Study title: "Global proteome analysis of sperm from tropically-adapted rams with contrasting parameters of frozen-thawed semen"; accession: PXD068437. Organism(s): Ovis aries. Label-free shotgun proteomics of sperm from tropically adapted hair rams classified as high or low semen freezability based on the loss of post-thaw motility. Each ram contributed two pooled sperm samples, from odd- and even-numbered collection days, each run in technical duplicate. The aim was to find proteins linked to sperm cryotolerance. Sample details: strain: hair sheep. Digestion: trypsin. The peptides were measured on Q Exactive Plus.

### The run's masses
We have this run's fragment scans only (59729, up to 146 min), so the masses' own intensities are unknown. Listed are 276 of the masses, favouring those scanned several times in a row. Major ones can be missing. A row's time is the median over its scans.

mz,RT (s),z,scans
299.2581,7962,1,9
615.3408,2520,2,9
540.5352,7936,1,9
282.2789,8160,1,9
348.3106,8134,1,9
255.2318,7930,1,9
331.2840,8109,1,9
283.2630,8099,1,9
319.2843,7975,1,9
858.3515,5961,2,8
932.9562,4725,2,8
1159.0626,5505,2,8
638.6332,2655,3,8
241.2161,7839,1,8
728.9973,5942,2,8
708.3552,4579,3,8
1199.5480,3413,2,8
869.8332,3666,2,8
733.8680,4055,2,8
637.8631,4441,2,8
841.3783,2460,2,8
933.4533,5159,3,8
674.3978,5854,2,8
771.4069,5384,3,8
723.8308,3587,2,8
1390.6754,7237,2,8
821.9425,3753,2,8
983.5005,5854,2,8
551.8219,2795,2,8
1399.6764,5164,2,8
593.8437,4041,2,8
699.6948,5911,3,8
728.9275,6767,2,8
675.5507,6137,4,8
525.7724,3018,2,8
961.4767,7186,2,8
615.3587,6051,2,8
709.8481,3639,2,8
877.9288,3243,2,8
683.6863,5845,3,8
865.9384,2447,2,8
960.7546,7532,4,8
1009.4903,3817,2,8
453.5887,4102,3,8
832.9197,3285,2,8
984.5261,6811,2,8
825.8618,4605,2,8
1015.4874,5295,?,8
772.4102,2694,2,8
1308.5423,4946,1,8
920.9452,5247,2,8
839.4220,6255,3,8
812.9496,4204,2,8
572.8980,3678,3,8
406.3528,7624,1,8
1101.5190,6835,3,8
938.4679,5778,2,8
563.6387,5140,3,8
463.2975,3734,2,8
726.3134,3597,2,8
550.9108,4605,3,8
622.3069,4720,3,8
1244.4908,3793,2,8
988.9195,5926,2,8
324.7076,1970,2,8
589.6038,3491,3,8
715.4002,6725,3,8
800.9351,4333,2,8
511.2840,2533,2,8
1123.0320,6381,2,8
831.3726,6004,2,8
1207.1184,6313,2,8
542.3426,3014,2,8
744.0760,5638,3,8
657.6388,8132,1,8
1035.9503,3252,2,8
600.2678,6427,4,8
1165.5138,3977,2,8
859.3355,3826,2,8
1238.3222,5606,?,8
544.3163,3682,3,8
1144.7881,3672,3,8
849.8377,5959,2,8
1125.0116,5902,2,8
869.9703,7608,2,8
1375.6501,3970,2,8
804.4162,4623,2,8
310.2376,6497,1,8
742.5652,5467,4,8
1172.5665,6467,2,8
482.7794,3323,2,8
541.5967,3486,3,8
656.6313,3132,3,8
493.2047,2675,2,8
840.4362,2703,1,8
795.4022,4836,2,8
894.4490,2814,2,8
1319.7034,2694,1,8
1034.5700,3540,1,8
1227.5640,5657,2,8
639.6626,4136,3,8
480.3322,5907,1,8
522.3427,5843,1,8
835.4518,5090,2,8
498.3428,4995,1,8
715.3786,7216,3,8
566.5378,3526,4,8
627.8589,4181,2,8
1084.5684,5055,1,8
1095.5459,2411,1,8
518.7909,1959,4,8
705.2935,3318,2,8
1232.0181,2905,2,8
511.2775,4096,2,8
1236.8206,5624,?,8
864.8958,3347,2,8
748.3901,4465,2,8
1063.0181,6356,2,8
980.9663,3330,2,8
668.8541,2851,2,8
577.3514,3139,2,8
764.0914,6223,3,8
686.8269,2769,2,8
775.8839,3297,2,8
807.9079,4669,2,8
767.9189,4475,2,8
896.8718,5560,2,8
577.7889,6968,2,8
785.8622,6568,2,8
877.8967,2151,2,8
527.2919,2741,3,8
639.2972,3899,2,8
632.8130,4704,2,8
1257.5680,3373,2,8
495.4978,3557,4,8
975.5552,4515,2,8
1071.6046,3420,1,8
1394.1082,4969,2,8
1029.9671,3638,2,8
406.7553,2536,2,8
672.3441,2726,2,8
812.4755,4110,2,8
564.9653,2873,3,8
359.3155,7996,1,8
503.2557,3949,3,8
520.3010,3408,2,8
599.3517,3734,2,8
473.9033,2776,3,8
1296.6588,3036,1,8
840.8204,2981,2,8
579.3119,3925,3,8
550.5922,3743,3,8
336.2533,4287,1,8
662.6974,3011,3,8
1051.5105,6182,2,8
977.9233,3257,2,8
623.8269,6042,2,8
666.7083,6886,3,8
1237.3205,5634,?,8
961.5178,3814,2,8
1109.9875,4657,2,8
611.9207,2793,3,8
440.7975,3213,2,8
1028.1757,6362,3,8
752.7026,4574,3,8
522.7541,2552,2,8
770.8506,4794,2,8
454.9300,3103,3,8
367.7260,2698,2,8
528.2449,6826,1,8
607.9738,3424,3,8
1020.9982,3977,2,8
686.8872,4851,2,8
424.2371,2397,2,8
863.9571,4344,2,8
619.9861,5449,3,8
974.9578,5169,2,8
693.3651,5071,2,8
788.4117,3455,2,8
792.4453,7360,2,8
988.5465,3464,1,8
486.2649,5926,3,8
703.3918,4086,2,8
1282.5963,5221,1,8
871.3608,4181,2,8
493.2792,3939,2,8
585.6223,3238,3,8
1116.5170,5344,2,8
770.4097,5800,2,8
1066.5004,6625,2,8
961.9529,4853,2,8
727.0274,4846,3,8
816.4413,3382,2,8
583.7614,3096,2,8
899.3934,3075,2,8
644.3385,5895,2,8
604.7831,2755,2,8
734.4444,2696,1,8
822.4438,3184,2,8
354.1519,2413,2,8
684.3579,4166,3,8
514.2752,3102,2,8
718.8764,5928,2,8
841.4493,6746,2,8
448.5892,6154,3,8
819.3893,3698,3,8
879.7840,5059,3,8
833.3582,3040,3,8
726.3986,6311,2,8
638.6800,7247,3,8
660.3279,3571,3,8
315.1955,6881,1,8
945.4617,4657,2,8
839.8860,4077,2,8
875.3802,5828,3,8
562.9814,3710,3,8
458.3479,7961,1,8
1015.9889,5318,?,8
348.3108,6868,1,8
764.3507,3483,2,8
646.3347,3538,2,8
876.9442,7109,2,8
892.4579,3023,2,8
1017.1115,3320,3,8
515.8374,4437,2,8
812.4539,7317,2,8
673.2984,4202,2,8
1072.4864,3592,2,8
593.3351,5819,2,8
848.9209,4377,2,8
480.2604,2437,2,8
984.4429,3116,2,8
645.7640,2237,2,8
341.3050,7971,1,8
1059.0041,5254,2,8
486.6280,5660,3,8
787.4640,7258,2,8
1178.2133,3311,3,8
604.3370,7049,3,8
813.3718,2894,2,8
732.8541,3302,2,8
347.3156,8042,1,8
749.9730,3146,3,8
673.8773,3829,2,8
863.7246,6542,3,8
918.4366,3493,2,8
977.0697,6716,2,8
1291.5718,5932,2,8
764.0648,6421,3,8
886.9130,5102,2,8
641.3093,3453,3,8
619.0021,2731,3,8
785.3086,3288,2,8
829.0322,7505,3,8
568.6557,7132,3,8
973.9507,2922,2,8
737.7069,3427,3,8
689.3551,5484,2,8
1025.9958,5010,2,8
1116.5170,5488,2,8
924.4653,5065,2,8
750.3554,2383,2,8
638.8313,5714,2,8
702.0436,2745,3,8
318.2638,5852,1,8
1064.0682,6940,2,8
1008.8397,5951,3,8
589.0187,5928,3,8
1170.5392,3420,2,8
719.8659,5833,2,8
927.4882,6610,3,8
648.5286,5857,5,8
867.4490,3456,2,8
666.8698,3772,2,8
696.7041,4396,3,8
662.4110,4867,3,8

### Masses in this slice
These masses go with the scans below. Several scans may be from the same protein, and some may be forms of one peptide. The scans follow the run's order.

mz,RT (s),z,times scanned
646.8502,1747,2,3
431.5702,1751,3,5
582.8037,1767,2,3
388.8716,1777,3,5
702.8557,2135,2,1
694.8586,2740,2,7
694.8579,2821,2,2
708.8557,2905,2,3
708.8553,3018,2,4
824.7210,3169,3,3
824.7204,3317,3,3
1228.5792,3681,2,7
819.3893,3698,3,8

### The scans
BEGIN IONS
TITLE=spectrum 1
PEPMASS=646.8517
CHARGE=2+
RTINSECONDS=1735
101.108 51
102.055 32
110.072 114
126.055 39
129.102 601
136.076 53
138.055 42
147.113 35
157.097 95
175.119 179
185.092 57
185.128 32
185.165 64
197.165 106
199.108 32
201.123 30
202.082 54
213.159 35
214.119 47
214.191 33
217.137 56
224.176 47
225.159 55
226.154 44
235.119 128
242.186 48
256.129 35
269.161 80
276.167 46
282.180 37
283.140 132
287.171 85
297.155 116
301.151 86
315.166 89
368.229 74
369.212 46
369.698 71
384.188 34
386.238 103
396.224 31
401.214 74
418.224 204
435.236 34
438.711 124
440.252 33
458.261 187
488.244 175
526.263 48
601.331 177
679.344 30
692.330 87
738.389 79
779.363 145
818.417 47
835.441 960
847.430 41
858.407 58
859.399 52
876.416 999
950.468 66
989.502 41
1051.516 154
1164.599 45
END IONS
Peptide: KITDPHLSPER
Estimated confidence: 99%
Peak identities: 101.108 is a1, 102.055 is Imm-E, 110.072 is Imm-H, 157.097 is SP-CO internal, 175.119 is y1, 185.092 is SP internal, 201.123 is LS internal, 214.191 is a2, 224.176 is b2-H2O, 225.159 is b2-NH3, 235.119 is PH internal, 242.186 is b2, 369.698 is y6++, 384.188 is y3-NH3, 401.214 is y3, 418.224 is y7++, 435.236 is PHLS internal, 440.252 is b4-H2O, 458.261 is b4, 488.244 is y4, 526.263 is y9++, 601.331 is y5, 738.389 is y6, 818.417 is y7-NH3, 835.441 is y7, 950.468 is y8, 1051.516 is y9, 1164.599 is y10

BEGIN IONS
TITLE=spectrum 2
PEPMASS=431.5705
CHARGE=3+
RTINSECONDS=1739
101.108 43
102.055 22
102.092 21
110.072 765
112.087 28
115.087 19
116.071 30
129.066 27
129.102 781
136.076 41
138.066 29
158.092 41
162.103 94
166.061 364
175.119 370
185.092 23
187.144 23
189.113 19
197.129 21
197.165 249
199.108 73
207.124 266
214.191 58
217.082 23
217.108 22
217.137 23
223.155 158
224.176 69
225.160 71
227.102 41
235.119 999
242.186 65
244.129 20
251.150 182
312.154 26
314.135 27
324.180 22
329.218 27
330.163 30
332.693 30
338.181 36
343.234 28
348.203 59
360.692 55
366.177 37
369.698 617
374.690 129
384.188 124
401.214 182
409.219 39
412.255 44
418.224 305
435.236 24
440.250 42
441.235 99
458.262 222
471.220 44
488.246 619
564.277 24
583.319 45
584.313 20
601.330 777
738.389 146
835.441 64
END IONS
Same neutral mass as scan 1, at another charge and at about the same time. Recurring here: that scan's y1, y3, y4, y5, y6, y6++, y7 and y7++.
Peptide: KITDPHLSPER
Estimated confidence: 99%
Peak identities: 101.108 is a1, 102.055 is Imm-E, 110.072 is Imm-H, 112.087 is Imm-R-NH3, 158.092 is y1-NH3, 175.119 is y1, 185.092 is SP internal, 199.108 is PE-CO internal, 207.124 is PH-CO internal, 214.191 is a2, 217.082 is TD internal, 223.155 is HL-CO internal, 224.176 is b2-H2O, 225.160 is b2-NH3, 227.102 is PE internal, 235.119 is PH internal, 242.186 is b2, 251.150 is HL internal, 312.154 is ITD-H2O internal, 314.135 is TDP internal, 330.163 is ITD internal, 338.181 is b6-NH3++, 343.234 is b3, 348.203 is PHL internal, 360.692 is y6-H2O++, 369.698 is y6++, 384.188 is y3-NH3, 401.214 is y3, 409.219 is y7-H2O++, 418.224 is y7++, 435.236 is PHLS internal, 440.250 is b4-H2O, 441.235 is b4-NH3, 458.262 is b4, 471.220 is y4-NH3, 488.246 is y4, 583.319 is y5-H2O, 601.330 is y5, 738.389 is y6, 835.441 is y7

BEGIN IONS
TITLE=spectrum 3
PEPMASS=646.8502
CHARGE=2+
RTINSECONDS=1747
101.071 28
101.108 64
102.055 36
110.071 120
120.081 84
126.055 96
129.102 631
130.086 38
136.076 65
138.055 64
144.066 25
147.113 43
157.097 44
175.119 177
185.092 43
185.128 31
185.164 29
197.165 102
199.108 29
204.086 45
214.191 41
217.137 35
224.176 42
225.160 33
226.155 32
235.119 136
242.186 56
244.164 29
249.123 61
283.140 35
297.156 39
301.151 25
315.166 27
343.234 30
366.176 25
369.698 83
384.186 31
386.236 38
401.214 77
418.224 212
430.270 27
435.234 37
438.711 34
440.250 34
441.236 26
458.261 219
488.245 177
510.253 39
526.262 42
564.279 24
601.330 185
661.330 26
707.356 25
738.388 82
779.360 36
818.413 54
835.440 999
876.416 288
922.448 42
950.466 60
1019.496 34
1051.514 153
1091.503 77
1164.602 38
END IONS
Same precursor as scan 1 and at about the same time. Shared peaks include scan 1's y6, y6++, y7, y7++, y8, y9, y9++ and y10.
Peptide: KITDPHLSPER
Estimated confidence: 99%
Peak identities: 101.108 is a1, 102.055 is Imm-E, 110.071 is Imm-H, 157.097 is SP-CO internal, 175.119 is y1, 185.092 is SP internal, 214.191 is a2, 224.176 is b2-H2O, 225.160 is b2-NH3, 235.119 is PH internal, 242.186 is b2, 343.234 is b3, 369.698 is y6++, 384.186 is y3-NH3, 401.214 is y3, 418.224 is y7++, 435.234 is PHLS internal, 440.250 is b4-H2O, 441.236 is b4-NH3, 458.261 is b4, 488.245 is y4, 526.262 is y9++, 601.330 is y5, 661.330 is PHLSPE internal, 738.388 is y6, 818.413 is y7-NH3, 835.440 is y7, 950.466 is y8, 1051.514 is y9, 1164.602 is y10

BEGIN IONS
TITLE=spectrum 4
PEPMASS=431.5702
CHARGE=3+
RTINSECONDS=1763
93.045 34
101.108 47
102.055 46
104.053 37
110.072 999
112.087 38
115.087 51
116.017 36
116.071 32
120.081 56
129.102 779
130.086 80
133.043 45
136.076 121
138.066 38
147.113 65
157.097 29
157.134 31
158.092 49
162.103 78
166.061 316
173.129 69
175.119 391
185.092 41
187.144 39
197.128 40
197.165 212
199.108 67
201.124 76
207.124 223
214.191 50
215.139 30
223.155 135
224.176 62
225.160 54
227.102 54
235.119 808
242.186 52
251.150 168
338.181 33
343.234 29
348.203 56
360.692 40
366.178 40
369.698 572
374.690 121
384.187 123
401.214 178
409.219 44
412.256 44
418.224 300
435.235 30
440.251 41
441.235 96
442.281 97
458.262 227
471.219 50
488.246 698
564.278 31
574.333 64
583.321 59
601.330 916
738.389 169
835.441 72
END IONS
The same neutral mass as scan 1, in a different charge state and at about the same time. Recurring here: that scan's y1, y3, y4, y5, y6, y6++, y7 and y7++.
Peptide: KITDPHLSPER
Estimated confidence: 99%
Peak identities: 101.108 is a1, 102.055 is Imm-E, 110.072 is Imm-H, 112.087 is Imm-R-NH3, 157.097 is SP-CO internal, 158.092 is y1-NH3, 173.129 is LS-CO internal, 175.119 is y1, 185.092 is SP internal, 187.144 is IT-CO internal, 197.128 is IT-H2O internal, 199.108 is PE-CO internal, 201.124 is LS internal, 207.124 is PH-CO internal, 214.191 is a2, 215.139 is IT internal, 223.155 is HL-CO internal, 224.176 is b2-H2O, 225.160 is b2-NH3, 227.102 is PE internal, 235.119 is PH internal, 242.186 is b2, 251.150 is HL internal, 338.181 is HLS internal, 343.234 is b3, 348.203 is PHL internal, 360.692 is y6-H2O++, 369.698 is y6++, 384.187 is y3-NH3, 401.214 is y3, 409.219 is y7-H2O++, 418.224 is y7++, 435.235 is PHLS internal, 440.251 is b4-H2O, 441.235 is b4-NH3, 458.262 is b4, 471.219 is y4-NH3, 488.246 is y4, 583.321 is y5-H2O, 601.330 is y5, 738.389 is y6, 835.441 is y7

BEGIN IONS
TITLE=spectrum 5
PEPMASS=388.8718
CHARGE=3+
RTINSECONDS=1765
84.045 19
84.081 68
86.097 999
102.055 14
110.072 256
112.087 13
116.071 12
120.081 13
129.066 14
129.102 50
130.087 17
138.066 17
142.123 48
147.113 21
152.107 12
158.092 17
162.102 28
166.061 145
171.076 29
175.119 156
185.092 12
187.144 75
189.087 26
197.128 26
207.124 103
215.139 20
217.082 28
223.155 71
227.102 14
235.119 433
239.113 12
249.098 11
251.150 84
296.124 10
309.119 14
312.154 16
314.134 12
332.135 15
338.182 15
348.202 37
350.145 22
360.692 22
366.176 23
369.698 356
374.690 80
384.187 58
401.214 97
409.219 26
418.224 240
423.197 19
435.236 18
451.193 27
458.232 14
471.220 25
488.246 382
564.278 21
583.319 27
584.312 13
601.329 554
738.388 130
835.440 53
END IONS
Compared with scan 3, this peptide measures about 128.09 Da lighter. Shared peaks include that scan's y1, y3, y4, y5, y6, y6++, y7 and y7++. Moved by the same mass: that scan's b3 to 215.139 (b2 here).
Peptide: ITDPHLSPER
Estimated confidence: 99%
Peak identities: 84.045 is Imm-E-H2O, 86.097 is Imm-L/I, 102.055 is Imm-E, 110.072 is Imm-H, 112.087 is Imm-R-NH3, 158.092 is y1-NH3, 175.119 is y1, 185.092 is SP internal, 187.144 is a2, 189.087 is TD-CO internal, 197.128 is b2-H2O, 207.124 is PH-CO internal, 215.139 is b2, 217.082 is TD internal, 223.155 is HL-CO internal, 227.102 is PE internal, 235.119 is PH internal, 251.150 is HL internal, 296.124 is TDP-H2O internal, 312.154 is b3-H2O, 314.134 is TDP internal, 338.182 is HLS internal, 348.202 is PHL internal, 350.145 is DPH internal, 360.692 is y6-H2O++, 369.698 is y6++, 384.187 is y3-NH3, 401.214 is y3, 409.219 is y7-H2O++, 418.224 is y7++, 435.236 is PHLS internal, 451.193 is TDPH internal, 471.220 is y4-NH3, 488.246 is y4, 564.278 is b5, 583.319 is y5-H2O, 601.329 is y5, 738.388 is y6, 835.440 is y7

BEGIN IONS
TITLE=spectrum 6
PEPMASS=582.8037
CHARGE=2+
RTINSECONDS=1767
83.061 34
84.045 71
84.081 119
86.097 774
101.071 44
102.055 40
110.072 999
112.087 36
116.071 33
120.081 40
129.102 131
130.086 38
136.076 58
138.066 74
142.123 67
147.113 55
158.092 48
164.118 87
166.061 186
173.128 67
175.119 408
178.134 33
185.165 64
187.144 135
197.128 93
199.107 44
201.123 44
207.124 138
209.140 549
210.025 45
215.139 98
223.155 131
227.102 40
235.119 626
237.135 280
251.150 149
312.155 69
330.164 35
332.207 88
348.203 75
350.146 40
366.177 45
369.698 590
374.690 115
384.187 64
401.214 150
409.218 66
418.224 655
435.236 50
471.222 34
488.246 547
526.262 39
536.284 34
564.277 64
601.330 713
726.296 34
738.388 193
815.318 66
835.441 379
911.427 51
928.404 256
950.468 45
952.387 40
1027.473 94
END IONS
Same neutral mass as scan 5, in a different charge state and at about the same time. Recurring here: that scan's y1, y3, y4, y5, y6, y6++, y7 and y7++.
Peptide: ITDPHLSPER
Estimated confidence: 99%
Peak identities: 84.045 is Imm-E-H2O, 86.097 is Imm-L/I, 102.055 is Imm-E, 110.072 is Imm-H, 112.087 is Imm-R-NH3, 158.092 is y1-NH3, 173.128 is LS-CO internal, 175.119 is y1, 187.144 is a2, 197.128 is b2-H2O, 199.107 is PE-CO internal, 201.123 is LS internal, 207.124 is PH-CO internal, 215.139 is b2, 223.155 is HL-CO internal, 227.102 is PE internal, 235.119 is PH internal, 251.150 is HL internal, 312.155 is b3-H2O, 330.164 is b3, 348.203 is PHL internal, 350.146 is DPH internal, 369.698 is y6++, 384.187 is y3-NH3, 401.214 is y3, 409.218 is y7-H2O++, 418.224 is y7++, 435.236 is PHLS internal, 471.222 is y4-NH3, 488.246 is y4, 526.262 is y9++, 536.284 is a5, 564.277 is b5, 601.330 is y5, 738.388 is y6, 835.441 is y7, 950.468 is y8

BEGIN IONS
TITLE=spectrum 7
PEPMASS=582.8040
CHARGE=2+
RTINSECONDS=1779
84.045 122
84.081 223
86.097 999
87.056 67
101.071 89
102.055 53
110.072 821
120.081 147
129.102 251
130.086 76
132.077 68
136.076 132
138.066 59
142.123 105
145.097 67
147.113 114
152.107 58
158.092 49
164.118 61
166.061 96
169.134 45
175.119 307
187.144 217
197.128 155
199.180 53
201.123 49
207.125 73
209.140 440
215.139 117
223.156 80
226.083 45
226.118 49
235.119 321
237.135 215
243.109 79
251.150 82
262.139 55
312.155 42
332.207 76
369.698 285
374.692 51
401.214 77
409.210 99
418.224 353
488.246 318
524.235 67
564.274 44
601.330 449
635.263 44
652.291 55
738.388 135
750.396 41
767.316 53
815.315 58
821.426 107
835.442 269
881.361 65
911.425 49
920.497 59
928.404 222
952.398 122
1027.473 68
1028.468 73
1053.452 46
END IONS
Same neutral mass as scan 5, in a different charge state and at about the same time. Recurring here: that scan's y1, y3, y4, y5, y6, y6++, y7 and y7++.
Peptide: ITDPHLSPER
Estimated confidence: 99%
Peak identities: 84.045 is Imm-E-H2O, 86.097 is Imm-L/I, 102.055 is Imm-E, 110.072 is Imm-H, 158.092 is y1-NH3, 175.119 is y1, 187.144 is a2, 197.128 is b2-H2O, 201.123 is LS internal, 207.125 is PH-CO internal, 215.139 is b2, 223.156 is HL-CO internal, 235.119 is PH internal, 251.150 is HL internal, 312.155 is b3-H2O, 369.698 is y6++, 401.214 is y3, 409.210 is b4-H2O, 418.224 is y7++, 488.246 is y4, 564.274 is b5, 601.330 is y5, 738.388 is y6, 835.442 is y7

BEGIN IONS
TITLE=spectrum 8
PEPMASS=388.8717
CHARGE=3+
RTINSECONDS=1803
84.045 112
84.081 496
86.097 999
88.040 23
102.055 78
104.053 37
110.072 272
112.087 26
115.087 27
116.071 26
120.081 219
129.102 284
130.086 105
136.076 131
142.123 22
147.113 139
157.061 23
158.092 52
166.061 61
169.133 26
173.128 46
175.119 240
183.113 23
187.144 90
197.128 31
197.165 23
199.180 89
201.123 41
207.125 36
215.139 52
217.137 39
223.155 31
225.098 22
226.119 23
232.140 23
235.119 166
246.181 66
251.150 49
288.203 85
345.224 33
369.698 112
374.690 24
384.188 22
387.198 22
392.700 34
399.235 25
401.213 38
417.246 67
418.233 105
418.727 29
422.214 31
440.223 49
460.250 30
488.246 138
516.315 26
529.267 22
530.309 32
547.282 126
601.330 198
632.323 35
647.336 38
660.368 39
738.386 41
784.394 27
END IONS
The same neutral mass as scan 7, in a different charge state and at about the same time. Shared peaks include scan 7's b2, y1, y3, y4, y5, y6 and y6++.
Peptide: ITDPHLSPER
Estimated confidence: 99%
Peak identities: 84.045 is Imm-E-H2O, 86.097 is Imm-L/I, 88.040 is Imm-D, 102.055 is Imm-E, 110.072 is Imm-H, 112.087 is Imm-R-NH3, 158.092 is y1-NH3, 173.128 is LS-CO internal, 175.119 is y1, 183.113 is LS-H2O internal, 187.144 is a2, 197.128 is b2-H2O, 201.123 is LS internal, 207.125 is PH-CO internal, 215.139 is b2, 223.155 is HL-CO internal, 235.119 is PH internal, 251.150 is HL internal, 369.698 is y6++, 384.188 is y3-NH3, 401.213 is y3, 488.246 is y4, 601.330 is y5, 738.386 is y6

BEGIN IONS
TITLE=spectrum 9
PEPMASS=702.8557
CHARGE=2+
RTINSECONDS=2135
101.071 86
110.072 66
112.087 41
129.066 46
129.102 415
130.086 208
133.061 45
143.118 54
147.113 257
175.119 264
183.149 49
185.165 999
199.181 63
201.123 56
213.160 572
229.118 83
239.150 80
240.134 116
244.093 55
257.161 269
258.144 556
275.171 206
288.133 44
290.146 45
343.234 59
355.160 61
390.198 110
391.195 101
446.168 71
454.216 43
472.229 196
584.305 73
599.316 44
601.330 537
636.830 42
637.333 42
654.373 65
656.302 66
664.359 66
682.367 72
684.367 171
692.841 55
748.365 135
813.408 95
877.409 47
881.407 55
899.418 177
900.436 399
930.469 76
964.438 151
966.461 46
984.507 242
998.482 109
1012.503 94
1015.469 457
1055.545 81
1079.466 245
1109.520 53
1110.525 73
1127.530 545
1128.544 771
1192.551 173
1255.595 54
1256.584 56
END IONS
Peptide: VIIDSEM(ox)PLTDR
Estimated confidence: 99%
Peak identities: 112.087 is Imm-R-NH3, 175.119 is y1, 185.165 is a2, 213.160 is b2, 290.146 is y2, 391.195 is y3, 584.305 is y5-NH3, 601.330 is y5, 684.367 is y6-CH4SO, 748.365 is y6, 813.408 is y7-CH4SO, 877.409 is y7, 900.436 is y8-CH4SO, 964.438 is y8, 1015.469 is y9-CH4SO, 1079.466 is y9, 1192.551 is y10
Likely also present: EWRPIC(cam)GIDQK (2+, m/z 701.35): 147.113 is y1, 275.171 is y2, 390.198 is y3, 472.229 is b3, 682.367 is b5, 899.418 is b7, 930.469 is y8, 1012.503 is b8, 1127.530 is b9, 1255.595 is b10

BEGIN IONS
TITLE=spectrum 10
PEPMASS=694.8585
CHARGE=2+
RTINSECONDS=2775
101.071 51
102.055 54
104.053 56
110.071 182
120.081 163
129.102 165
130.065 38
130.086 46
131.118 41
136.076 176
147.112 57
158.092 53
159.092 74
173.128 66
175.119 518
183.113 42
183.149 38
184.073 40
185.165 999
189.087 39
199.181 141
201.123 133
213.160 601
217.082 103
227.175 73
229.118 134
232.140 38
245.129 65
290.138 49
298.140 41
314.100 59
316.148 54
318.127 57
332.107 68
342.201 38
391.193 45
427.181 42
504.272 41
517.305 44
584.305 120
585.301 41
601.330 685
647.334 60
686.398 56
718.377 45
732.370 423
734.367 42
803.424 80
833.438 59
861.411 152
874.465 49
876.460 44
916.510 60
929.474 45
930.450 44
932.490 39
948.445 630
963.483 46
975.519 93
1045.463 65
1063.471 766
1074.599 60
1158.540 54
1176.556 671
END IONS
Compared with scan 9, this peptide measures about 15.99 Da lighter. The peaks in common include scan 9's b2, y1, y3 and y5. Moved by the same mass: that scan's y6 to 732.370, y7 to 861.411, y8 to 948.445, y9 to 1063.471, y10 to 1176.556.
Peptide: VIIDSEMPLTDR
Estimated confidence: 99%
Peak identities: 102.055 is Imm-E, 104.053 is Imm-M, 158.092 is y1-NH3, 175.119 is y1, 185.165 is a2, 189.087 is SE-CO internal, 199.181 is II-CO internal, 201.123 is ID-CO internal, 213.160 is b2, 217.082 is SE internal, 227.175 is II internal, 229.118 is ID internal, 298.140 is IDS-H2O internal, 314.100 is DSE-H2O internal, 316.148 is IDS internal, 332.107 is DSE internal, 342.201 is IID internal, 391.193 is y3, 504.272 is y4, 584.305 is y5-NH3, 601.330 is y5, 732.370 is y6, 861.411 is y7, 948.445 is y8, 1045.463 is y9-H2O, 1063.471 is y9, 1158.540 is y10-H2O, 1176.556 is y10

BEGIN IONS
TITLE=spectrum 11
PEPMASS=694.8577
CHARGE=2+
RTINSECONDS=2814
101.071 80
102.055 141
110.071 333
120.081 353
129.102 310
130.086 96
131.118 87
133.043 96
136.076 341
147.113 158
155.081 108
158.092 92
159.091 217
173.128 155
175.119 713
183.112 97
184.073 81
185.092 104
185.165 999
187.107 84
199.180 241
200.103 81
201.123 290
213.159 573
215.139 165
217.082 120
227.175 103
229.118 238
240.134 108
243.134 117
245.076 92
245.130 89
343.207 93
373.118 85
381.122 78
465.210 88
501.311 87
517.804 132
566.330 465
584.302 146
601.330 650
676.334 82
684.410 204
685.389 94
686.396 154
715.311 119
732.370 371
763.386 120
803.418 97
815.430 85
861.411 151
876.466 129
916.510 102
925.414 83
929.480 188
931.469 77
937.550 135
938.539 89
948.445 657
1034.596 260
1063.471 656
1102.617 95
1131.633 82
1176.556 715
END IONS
Same precursor as scan 10. Recurring here: that scan's b2, y1, y5, y6, y7, y8, y9 and y10.
Peptide: VIIDSEMPLTDR
Estimated confidence: 99%
Peak identities: 102.055 is Imm-E, 158.092 is y1-NH3, 175.119 is y1, 185.165 is a2, 199.180 is II-CO internal, 201.123 is ID-CO internal, 213.159 is b2, 215.139 is LT internal, 217.082 is SE internal, 227.175 is II internal, 229.118 is ID internal, 584.302 is y5-NH3, 601.330 is y5, 732.370 is y6, 861.411 is y7, 948.445 is y8, 1063.471 is y9, 1176.556 is y10

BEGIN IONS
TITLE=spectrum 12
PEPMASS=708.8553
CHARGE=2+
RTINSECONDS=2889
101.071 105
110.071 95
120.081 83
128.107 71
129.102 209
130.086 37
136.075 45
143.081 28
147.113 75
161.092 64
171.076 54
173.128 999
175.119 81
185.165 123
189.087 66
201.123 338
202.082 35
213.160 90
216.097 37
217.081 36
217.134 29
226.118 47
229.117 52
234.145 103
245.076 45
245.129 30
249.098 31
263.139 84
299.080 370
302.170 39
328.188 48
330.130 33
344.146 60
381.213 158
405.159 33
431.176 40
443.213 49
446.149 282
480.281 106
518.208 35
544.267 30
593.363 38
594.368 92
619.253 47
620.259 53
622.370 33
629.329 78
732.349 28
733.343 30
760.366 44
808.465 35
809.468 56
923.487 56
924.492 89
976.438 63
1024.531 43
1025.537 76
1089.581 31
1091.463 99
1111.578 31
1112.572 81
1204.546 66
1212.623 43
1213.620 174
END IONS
Peptide: VIIDSEMPLT(fo)DR
Estimated confidence: 35%
Peak identities: 175.119 is y1, 185.165 is a2, 213.160 is b2, 629.329 is y5, 760.366 is y6, 976.438 is y8, 1091.463 is y9, 1204.546 is y10

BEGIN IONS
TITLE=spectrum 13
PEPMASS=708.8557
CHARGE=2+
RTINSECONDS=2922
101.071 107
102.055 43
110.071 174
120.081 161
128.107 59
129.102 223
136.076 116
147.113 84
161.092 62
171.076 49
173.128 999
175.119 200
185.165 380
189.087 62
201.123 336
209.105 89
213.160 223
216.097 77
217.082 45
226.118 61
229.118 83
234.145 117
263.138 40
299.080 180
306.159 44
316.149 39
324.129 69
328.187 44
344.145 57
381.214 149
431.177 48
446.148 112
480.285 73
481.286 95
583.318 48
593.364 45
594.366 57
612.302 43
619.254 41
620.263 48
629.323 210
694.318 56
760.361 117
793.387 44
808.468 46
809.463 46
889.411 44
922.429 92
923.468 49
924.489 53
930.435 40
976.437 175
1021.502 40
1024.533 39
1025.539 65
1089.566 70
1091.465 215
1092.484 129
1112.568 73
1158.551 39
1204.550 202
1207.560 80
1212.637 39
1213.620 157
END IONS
Compared with scan 10, this peptide measures about 27.99 Da heavier. The peaks in common include scan 10's b2 and y1. Moved by the same mass: scan 10's y5 to 629.323, y6 to 760.361, y7 to 889.411, y8 to 976.437, y9 to 1091.465.
Peptide: VIIDSEMPLT(fo)DR
Estimated confidence: 85%
Peak identities: 102.055 is Imm-E, 175.119 is y1, 185.165 is a2, 213.160 is b2, 316.149 is IDS internal, 612.302 is y5-NH3, 629.323 is y5, 760.361 is y6, 889.411 is y7, 976.437 is y8, 1091.465 is y9, 1204.550 is y10

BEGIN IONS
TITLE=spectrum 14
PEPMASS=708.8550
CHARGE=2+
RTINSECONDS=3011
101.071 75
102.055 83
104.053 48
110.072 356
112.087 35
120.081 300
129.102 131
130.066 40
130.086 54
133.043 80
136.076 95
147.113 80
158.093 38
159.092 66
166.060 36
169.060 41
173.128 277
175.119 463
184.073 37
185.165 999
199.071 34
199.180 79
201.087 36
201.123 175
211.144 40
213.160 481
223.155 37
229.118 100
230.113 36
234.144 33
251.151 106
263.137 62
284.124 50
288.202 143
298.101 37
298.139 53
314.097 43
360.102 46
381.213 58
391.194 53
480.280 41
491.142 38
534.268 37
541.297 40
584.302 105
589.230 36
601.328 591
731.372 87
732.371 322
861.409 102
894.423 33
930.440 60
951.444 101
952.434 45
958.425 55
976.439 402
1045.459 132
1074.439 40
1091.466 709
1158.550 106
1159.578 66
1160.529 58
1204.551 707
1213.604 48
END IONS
Same precursor as scan 13. A modification may sit on another residue here, which would move the fragments between the two sites. Shared peaks include scan 13's b2, y1, y8, y9 and y10.
Peptide: VIIDS(fo)EMPLTDR
Estimated confidence: 90%
Peak identities: 102.055 is Imm-E, 104.053 is Imm-M, 112.087 is Imm-R-NH3, 158.093 is y1-NH3, 175.119 is y1, 185.165 is a2, 201.123 is ID-CO internal, 211.144 is PL internal, 213.160 is b2, 229.118 is ID internal, 360.102 is DS(fo)E internal, 391.194 is y3, 491.142 is DS(fo)EM internal, 584.302 is y5-NH3, 601.328 is y5, 732.371 is y6, 861.409 is y7, 958.425 is y8-H2O, 976.439 is y8, 1074.439 is y9-NH3, 1091.466 is y9, 1204.551 is y10

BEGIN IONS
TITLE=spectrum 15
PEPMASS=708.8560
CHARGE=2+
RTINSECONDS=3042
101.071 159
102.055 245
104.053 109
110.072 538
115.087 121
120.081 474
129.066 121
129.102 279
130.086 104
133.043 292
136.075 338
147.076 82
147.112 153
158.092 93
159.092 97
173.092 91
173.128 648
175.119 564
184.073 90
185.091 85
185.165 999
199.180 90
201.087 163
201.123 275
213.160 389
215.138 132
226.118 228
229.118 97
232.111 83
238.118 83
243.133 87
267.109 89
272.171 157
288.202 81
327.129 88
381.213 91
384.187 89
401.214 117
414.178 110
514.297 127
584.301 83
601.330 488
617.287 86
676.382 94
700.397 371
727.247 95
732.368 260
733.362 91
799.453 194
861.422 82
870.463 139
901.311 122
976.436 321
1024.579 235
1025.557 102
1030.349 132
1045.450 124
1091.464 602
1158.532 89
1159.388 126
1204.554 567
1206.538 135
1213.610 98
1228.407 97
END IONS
Same precursor as scan 13, but 2 min later. A modification may sit on another residue here, which would move the fragments between the two sites. The peaks in common include scan 13's b2, y1, y8, y9 and y10.
Peptide: VIIDS(fo)EMPLTDR
Estimated confidence: 90%
Peak identities: 102.055 is Imm-E, 104.053 is Imm-M, 158.092 is y1-NH3, 175.119 is y1, 185.165 is a2, 213.160 is b2, 584.301 is y5-NH3, 601.330 is y5, 732.368 is y6, 861.422 is y7, 976.436 is y8, 1091.464 is y9, 1204.554 is y10

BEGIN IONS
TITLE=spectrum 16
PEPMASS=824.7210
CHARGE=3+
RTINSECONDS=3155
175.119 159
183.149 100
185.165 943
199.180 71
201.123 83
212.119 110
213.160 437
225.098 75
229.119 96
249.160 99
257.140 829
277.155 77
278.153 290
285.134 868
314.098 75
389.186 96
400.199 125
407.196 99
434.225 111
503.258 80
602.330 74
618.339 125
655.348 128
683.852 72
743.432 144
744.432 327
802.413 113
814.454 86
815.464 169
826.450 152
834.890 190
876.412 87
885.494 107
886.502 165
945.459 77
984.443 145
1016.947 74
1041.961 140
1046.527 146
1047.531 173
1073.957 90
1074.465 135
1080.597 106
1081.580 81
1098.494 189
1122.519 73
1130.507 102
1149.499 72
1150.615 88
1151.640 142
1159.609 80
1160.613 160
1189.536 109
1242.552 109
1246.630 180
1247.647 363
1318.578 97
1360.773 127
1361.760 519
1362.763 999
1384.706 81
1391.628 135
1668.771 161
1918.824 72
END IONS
Compared with scan 9, the neutral mass is about 1067.44 Da heavier. Recurring here: that scan's b2. Moved by the same mass: that scan's y1 to 1242.552 (y9 here), y5 to 1668.771 (y13 here).
Peptide: VIIDSEM(ox)PLTDREYC(cam)NLEMK
Estimated confidence: 90%
Peak identities: 185.165 is a2, 213.160 is b2, 278.153 is y2, 389.186 is y3-H2O, 407.196 is y3, 503.258 is y4-NH3, 834.890 is y13++, 1041.961 is y17-CH4SO++, 1073.957 is y17++, 1074.465 is y17++ M+1, 1098.494 is y18-CH4SO++, 1130.507 is y18++, 1242.552 is y9, 1668.771 is y13

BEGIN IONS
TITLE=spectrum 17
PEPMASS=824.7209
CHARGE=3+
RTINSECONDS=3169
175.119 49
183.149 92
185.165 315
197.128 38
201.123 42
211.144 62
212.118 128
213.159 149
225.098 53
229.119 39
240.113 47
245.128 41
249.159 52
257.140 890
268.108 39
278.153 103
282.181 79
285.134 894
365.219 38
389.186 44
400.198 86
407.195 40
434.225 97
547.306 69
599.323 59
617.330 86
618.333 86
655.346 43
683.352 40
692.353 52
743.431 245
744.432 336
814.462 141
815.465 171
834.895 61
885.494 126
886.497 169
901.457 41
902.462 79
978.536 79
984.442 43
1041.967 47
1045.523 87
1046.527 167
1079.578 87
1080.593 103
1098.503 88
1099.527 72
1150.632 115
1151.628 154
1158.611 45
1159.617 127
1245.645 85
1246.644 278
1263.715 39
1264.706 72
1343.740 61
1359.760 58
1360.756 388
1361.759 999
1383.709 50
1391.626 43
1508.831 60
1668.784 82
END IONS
Same precursor as scan 16 and at about the same time. Recurring here: scan 16's b2, y2, y3, y13 and y13++.
Peptide: VIIDSEM(ox)PLTDREYC(cam)NLEMK
Estimated confidence: 60%
Peak identities: 185.165 is a2, 213.159 is b2, 278.153 is y2, 389.186 is y3-H2O, 407.195 is y3, 834.895 is y13++, 1668.784 is y13

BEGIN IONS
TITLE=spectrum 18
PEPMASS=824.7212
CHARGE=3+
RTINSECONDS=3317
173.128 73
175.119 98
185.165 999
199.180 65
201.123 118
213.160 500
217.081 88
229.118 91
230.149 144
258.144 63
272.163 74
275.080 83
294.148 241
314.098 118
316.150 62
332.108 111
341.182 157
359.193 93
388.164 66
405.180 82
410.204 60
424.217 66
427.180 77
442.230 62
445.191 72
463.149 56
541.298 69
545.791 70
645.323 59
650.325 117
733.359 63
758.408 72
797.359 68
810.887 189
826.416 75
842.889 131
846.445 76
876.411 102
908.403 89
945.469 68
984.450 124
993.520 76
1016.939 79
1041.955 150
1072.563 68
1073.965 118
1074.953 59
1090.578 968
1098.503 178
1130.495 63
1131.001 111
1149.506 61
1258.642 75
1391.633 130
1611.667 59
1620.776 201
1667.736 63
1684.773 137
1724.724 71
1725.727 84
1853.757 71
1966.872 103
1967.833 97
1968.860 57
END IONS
The same precursor as scan 16, but 3 min later. A modification may sit on another residue here, which would move the fragments between the two sites. Shared peaks include scan 16's b2, y17++ and y18++.
Peptide: VIIDSEMPLTDREYC(cam)NLEM(ox)K
Estimated confidence: 90%
Peak identities: 185.165 is a2, 213.160 is b2, 230.149 is y2-CH4SO, 294.148 is y2, 314.098 is DSE-H2O internal, 316.150 is IDS internal, 332.108 is DSE internal, 359.193 is y3-CH4SO, 388.164 is C(cam)NL internal, 405.180 is y3-H2O, 445.191 is IDSE internal, 463.149 is DSEM internal, 650.325 is y5, 810.887 is y13-CH4SO++, 842.889 is y13++, 876.411 is y14-CH4SO++, 908.403 is y14++, 1041.955 is y17-CH4SO++, 1073.965 is y17++, 1098.503 is y18-CH4SO++, 1130.495 is y18++, 1131.001 is y18++ M+1, 1620.776 is y13-CH4SO, 1667.736 is y13-NH3, 1684.773 is y13

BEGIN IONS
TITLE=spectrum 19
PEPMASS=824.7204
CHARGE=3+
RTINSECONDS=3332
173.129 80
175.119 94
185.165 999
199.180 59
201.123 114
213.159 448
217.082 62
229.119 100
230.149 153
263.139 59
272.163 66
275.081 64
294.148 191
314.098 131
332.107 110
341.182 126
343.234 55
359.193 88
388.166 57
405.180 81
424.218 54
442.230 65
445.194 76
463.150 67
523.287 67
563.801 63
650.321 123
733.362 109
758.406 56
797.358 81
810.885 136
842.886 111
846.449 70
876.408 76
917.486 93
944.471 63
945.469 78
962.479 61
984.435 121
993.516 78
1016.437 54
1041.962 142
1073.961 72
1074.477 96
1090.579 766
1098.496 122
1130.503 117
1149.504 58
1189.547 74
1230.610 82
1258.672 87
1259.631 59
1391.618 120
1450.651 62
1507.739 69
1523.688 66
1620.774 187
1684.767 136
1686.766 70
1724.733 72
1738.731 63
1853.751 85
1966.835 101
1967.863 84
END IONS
Same precursor as scan 16, but 3 min later. A modification may sit on another residue here, which would move the fragments between the two sites. Recurring here: that scan's b2, y17++ and y18++.
Peptide: VIIDSEMPLTDREYC(cam)NLEM(ox)K
Estimated confidence: 90%
Peak identities: 185.165 is a2, 213.159 is b2, 230.149 is y2-CH4SO, 294.148 is y2, 314.098 is DSE-H2O internal, 332.107 is DSE internal, 359.193 is y3-CH4SO, 388.166 is C(cam)NL internal, 405.180 is y3-H2O, 445.194 is IDSE internal, 463.150 is DSEM internal, 650.321 is y5, 810.885 is y13-CH4SO++, 842.886 is y13++, 1016.437 is y16++, 1041.962 is y17-CH4SO++, 1073.961 is y17++, 1098.496 is y18-CH4SO++, 1130.503 is y18++, 1620.774 is y13-CH4SO, 1684.767 is y13

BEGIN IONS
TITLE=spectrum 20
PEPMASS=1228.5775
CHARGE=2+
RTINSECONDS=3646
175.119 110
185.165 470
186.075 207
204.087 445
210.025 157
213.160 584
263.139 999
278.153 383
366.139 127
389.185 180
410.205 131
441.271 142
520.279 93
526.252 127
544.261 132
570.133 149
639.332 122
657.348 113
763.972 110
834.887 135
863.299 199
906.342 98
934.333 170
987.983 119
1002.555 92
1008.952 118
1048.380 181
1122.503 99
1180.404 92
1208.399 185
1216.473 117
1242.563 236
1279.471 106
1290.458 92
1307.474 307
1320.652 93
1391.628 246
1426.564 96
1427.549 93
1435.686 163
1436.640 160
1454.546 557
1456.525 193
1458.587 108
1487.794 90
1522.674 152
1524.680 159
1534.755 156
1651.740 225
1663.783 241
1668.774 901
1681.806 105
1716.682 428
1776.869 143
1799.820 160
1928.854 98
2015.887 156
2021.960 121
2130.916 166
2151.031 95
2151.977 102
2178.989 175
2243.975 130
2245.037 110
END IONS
Against scan 19, this peptide measures about 16.00 Da lighter. Shared peaks include scan 19's b2. Shifted by that mass, divided by the ion's charge: that scan's y2 to 278.153, y13 to 1668.774, y13++ to 834.887, y18++ to 1122.503.
Peptide: VIIDSEMPLTDREYC(cam)NLEMK
Estimated confidence: 90%
Peak identities: 185.165 is a2, 213.160 is b2, 278.153 is y2, 389.185 is y3-H2O, 441.271 is b4, 520.279 is y4, 639.332 is b6-H2O, 657.348 is b6, 834.887 is y13++, 1122.503 is y18++, 1242.563 is y9, 1651.740 is y13-NH3, 1668.774 is y13, 1799.820 is y14, 1928.854 is y15, 2015.887 is y16, 2130.916 is y17, 2178.989 is b18

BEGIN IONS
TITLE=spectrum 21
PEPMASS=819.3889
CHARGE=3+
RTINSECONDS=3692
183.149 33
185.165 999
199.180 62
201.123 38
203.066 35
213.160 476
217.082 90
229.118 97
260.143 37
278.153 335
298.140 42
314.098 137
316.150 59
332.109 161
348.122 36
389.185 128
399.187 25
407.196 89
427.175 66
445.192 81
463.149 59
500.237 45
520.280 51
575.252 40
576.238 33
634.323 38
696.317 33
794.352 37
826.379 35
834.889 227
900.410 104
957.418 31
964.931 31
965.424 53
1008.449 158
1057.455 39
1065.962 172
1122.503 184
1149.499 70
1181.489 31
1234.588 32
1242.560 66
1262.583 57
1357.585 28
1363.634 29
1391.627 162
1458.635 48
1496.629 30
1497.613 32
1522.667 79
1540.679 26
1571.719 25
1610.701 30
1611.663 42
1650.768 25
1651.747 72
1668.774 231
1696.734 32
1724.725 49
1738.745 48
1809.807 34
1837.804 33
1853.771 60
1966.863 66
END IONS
The same neutral mass as scan 20, in a different charge state. Shared peaks include scan 20's b2, y2, y4, y9, y13, y13++ and y18++.
Peptide: VIIDSEMPLTDREYC(cam)NLEMK
Estimated confidence: 99%
Peak identities: 185.165 is a2, 201.123 is ID-CO internal, 203.066 is DS internal, 213.160 is b2, 217.082 is SE internal, 229.118 is ID internal, 260.143 is y2-H2O, 278.153 is y2, 298.140 is IDS-H2O internal, 314.098 is DSE-H2O internal, 316.150 is IDS internal, 332.109 is DSE internal, 348.122 is SEM internal, 389.185 is y3-H2O, 407.196 is y3, 445.192 is IDSE internal, 463.149 is DSEM internal, 520.280 is y4, 634.323 is y5, 794.352 is y6, 826.379 is y13-NH3++, 834.889 is y13++, 900.410 is y14++, 957.418 is y7, 964.931 is y15++, 965.424 is y15++ M+1, 1008.449 is y16++, 1057.455 is y17-NH3++, 1065.962 is y17++, 1122.503 is y18++, 1242.560 is y9, 1357.585 is y10, 1458.635 is y11, 1571.719 is y12, 1650.768 is y13-H2O, 1651.747 is y13-NH3, 1668.774 is y13

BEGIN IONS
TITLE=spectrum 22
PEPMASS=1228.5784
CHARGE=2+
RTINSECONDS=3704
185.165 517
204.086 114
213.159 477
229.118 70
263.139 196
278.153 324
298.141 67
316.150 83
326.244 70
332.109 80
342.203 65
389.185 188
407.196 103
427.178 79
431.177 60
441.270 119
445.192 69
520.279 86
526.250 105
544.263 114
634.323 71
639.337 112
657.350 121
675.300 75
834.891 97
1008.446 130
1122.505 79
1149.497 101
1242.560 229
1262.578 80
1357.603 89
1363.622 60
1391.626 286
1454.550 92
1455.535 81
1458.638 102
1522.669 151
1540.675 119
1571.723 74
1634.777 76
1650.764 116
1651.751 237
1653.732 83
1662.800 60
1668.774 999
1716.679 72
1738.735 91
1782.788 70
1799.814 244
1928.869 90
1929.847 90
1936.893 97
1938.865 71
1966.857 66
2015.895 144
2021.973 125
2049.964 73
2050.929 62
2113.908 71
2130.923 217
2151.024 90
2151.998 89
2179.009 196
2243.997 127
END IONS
The same precursor as scan 20. The peaks in common include that scan's y9, y13, y13++, y14, y15, y16, y17 and y18++.
Peptide: VIIDSEMPLTDREYC(cam)NLEMK
Estimated confidence: 99%
Peak identities: 185.165 is a2, 213.159 is b2, 229.118 is ID internal, 278.153 is y2, 298.141 is IDS-H2O internal, 316.150 is IDS internal, 326.244 is b3, 332.109 is DSE internal, 342.203 is IID internal, 389.185 is y3-H2O, 407.196 is y3, 441.270 is b4, 445.192 is IDSE internal, 520.279 is y4, 634.323 is y5, 639.337 is b6-H2O, 657.350 is b6, 834.891 is y13++, 1008.446 is y16++, 1122.505 is y18++, 1242.560 is y9, 1357.603 is y10, 1458.638 is y11, 1571.723 is y12, 1650.764 is y13-H2O, 1651.751 is y13-NH3, 1662.800 is b14, 1668.774 is y13, 1782.788 is y14-NH3, 1799.814 is y14, 1928.869 is y15, 1936.893 is b16, 2015.895 is y16, 2021.973 is a17, 2049.964 is b17, 2113.908 is y17-NH3, 2130.923 is y17, 2151.024 is a18, 2179.009 is b18, 2243.997 is y18

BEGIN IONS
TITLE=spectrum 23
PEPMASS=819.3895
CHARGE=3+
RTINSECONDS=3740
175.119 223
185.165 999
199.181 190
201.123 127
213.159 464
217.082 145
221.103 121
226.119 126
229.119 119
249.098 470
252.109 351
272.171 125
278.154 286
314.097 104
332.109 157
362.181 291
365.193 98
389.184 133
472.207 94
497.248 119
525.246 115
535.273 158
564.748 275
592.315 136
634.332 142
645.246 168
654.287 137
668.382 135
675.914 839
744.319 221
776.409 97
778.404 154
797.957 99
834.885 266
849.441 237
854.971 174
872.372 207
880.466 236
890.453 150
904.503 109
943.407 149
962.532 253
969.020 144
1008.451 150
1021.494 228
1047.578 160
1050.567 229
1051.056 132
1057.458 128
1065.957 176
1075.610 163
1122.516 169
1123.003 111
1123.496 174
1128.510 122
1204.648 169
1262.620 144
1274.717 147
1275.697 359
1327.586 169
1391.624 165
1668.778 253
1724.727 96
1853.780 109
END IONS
Same precursor as scan 21. The peaks in common include scan 21's b2, y2, y5, y13, y13++, y16++, y17++ and y18++.
Peptide: VIIDSEMPLTDREYC(cam)NLEMK
Estimated confidence: 90%
Peak identities: 185.165 is a2, 213.159 is b2, 278.154 is y2, 314.097 is DSE-H2O internal, 332.109 is DSE internal, 389.184 is y3-H2O, 634.332 is y5, 834.885 is y13++, 1008.451 is y16++, 1057.458 is y17-NH3++, 1065.957 is y17++, 1122.516 is y18++, 1668.778 is y13

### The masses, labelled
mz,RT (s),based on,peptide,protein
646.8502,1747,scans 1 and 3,KITDPHLSPER,Inactive ribonuclease-like protein 9 (A0A836D054)
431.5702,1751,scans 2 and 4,KITDPHLSPER,Inactive ribonuclease-like protein 9 (A0A836D054)
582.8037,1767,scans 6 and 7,ITDPHLSPER,Inactive ribonuclease-like protein 9 (A0A836D054)
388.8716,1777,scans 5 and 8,ITDPHLSPER,Inactive ribonuclease-like protein 9 (A0A836D054)
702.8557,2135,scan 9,VIIDSEM(ox)PLTDR,Inactive ribonuclease-like protein 9 (A0A836D054)
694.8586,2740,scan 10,VIIDSEMPLTDR,Inactive ribonuclease-like protein 9 (A0A836D054)
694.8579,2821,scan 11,VIIDSEMPLTDR,Inactive ribonuclease-like protein 9 (A0A836D054)
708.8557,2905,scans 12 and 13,VIIDSEMPLT(fo)DR,Inactive ribonuclease-like protein 9 (A0A836D054)
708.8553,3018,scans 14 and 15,VIIDS(fo)EMPLTDR,Inactive ribonuclease-like protein 9 (A0A836D054)
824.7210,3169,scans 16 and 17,VIIDSEM(ox)PLTDREYC(cam)NLEMK,Inactive ribonuclease-like protein 9 (A0A836D054)
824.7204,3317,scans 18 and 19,VIIDSEMPLTDREYC(cam)NLEM(ox)K,Inactive ribonuclease-like protein 9 (A0A836D054)
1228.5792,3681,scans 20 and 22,VIIDSEMPLTDREYC(cam)NLEMK,Inactive ribonuclease-like protein 9 (A0A836D054)
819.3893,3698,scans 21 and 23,VIIDSEMPLTDREYC(cam)NLEMK,Inactive ribonuclease-like protein 9 (A0A836D054)

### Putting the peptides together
- Scans 1, 2, 3, 4, 5, 6, 7, 8, 9, 10, 11, 13, 14, 15, 16, 18, 19, 20, 21, 22 and 23: 4 peptides of Inactive ribonuclease-like protein 9 (JEQ12_017984, A0A836D054). These scans cover residues 318-328 and 357-376 of its 476 residues. Scans 12 and 17 may belong here too.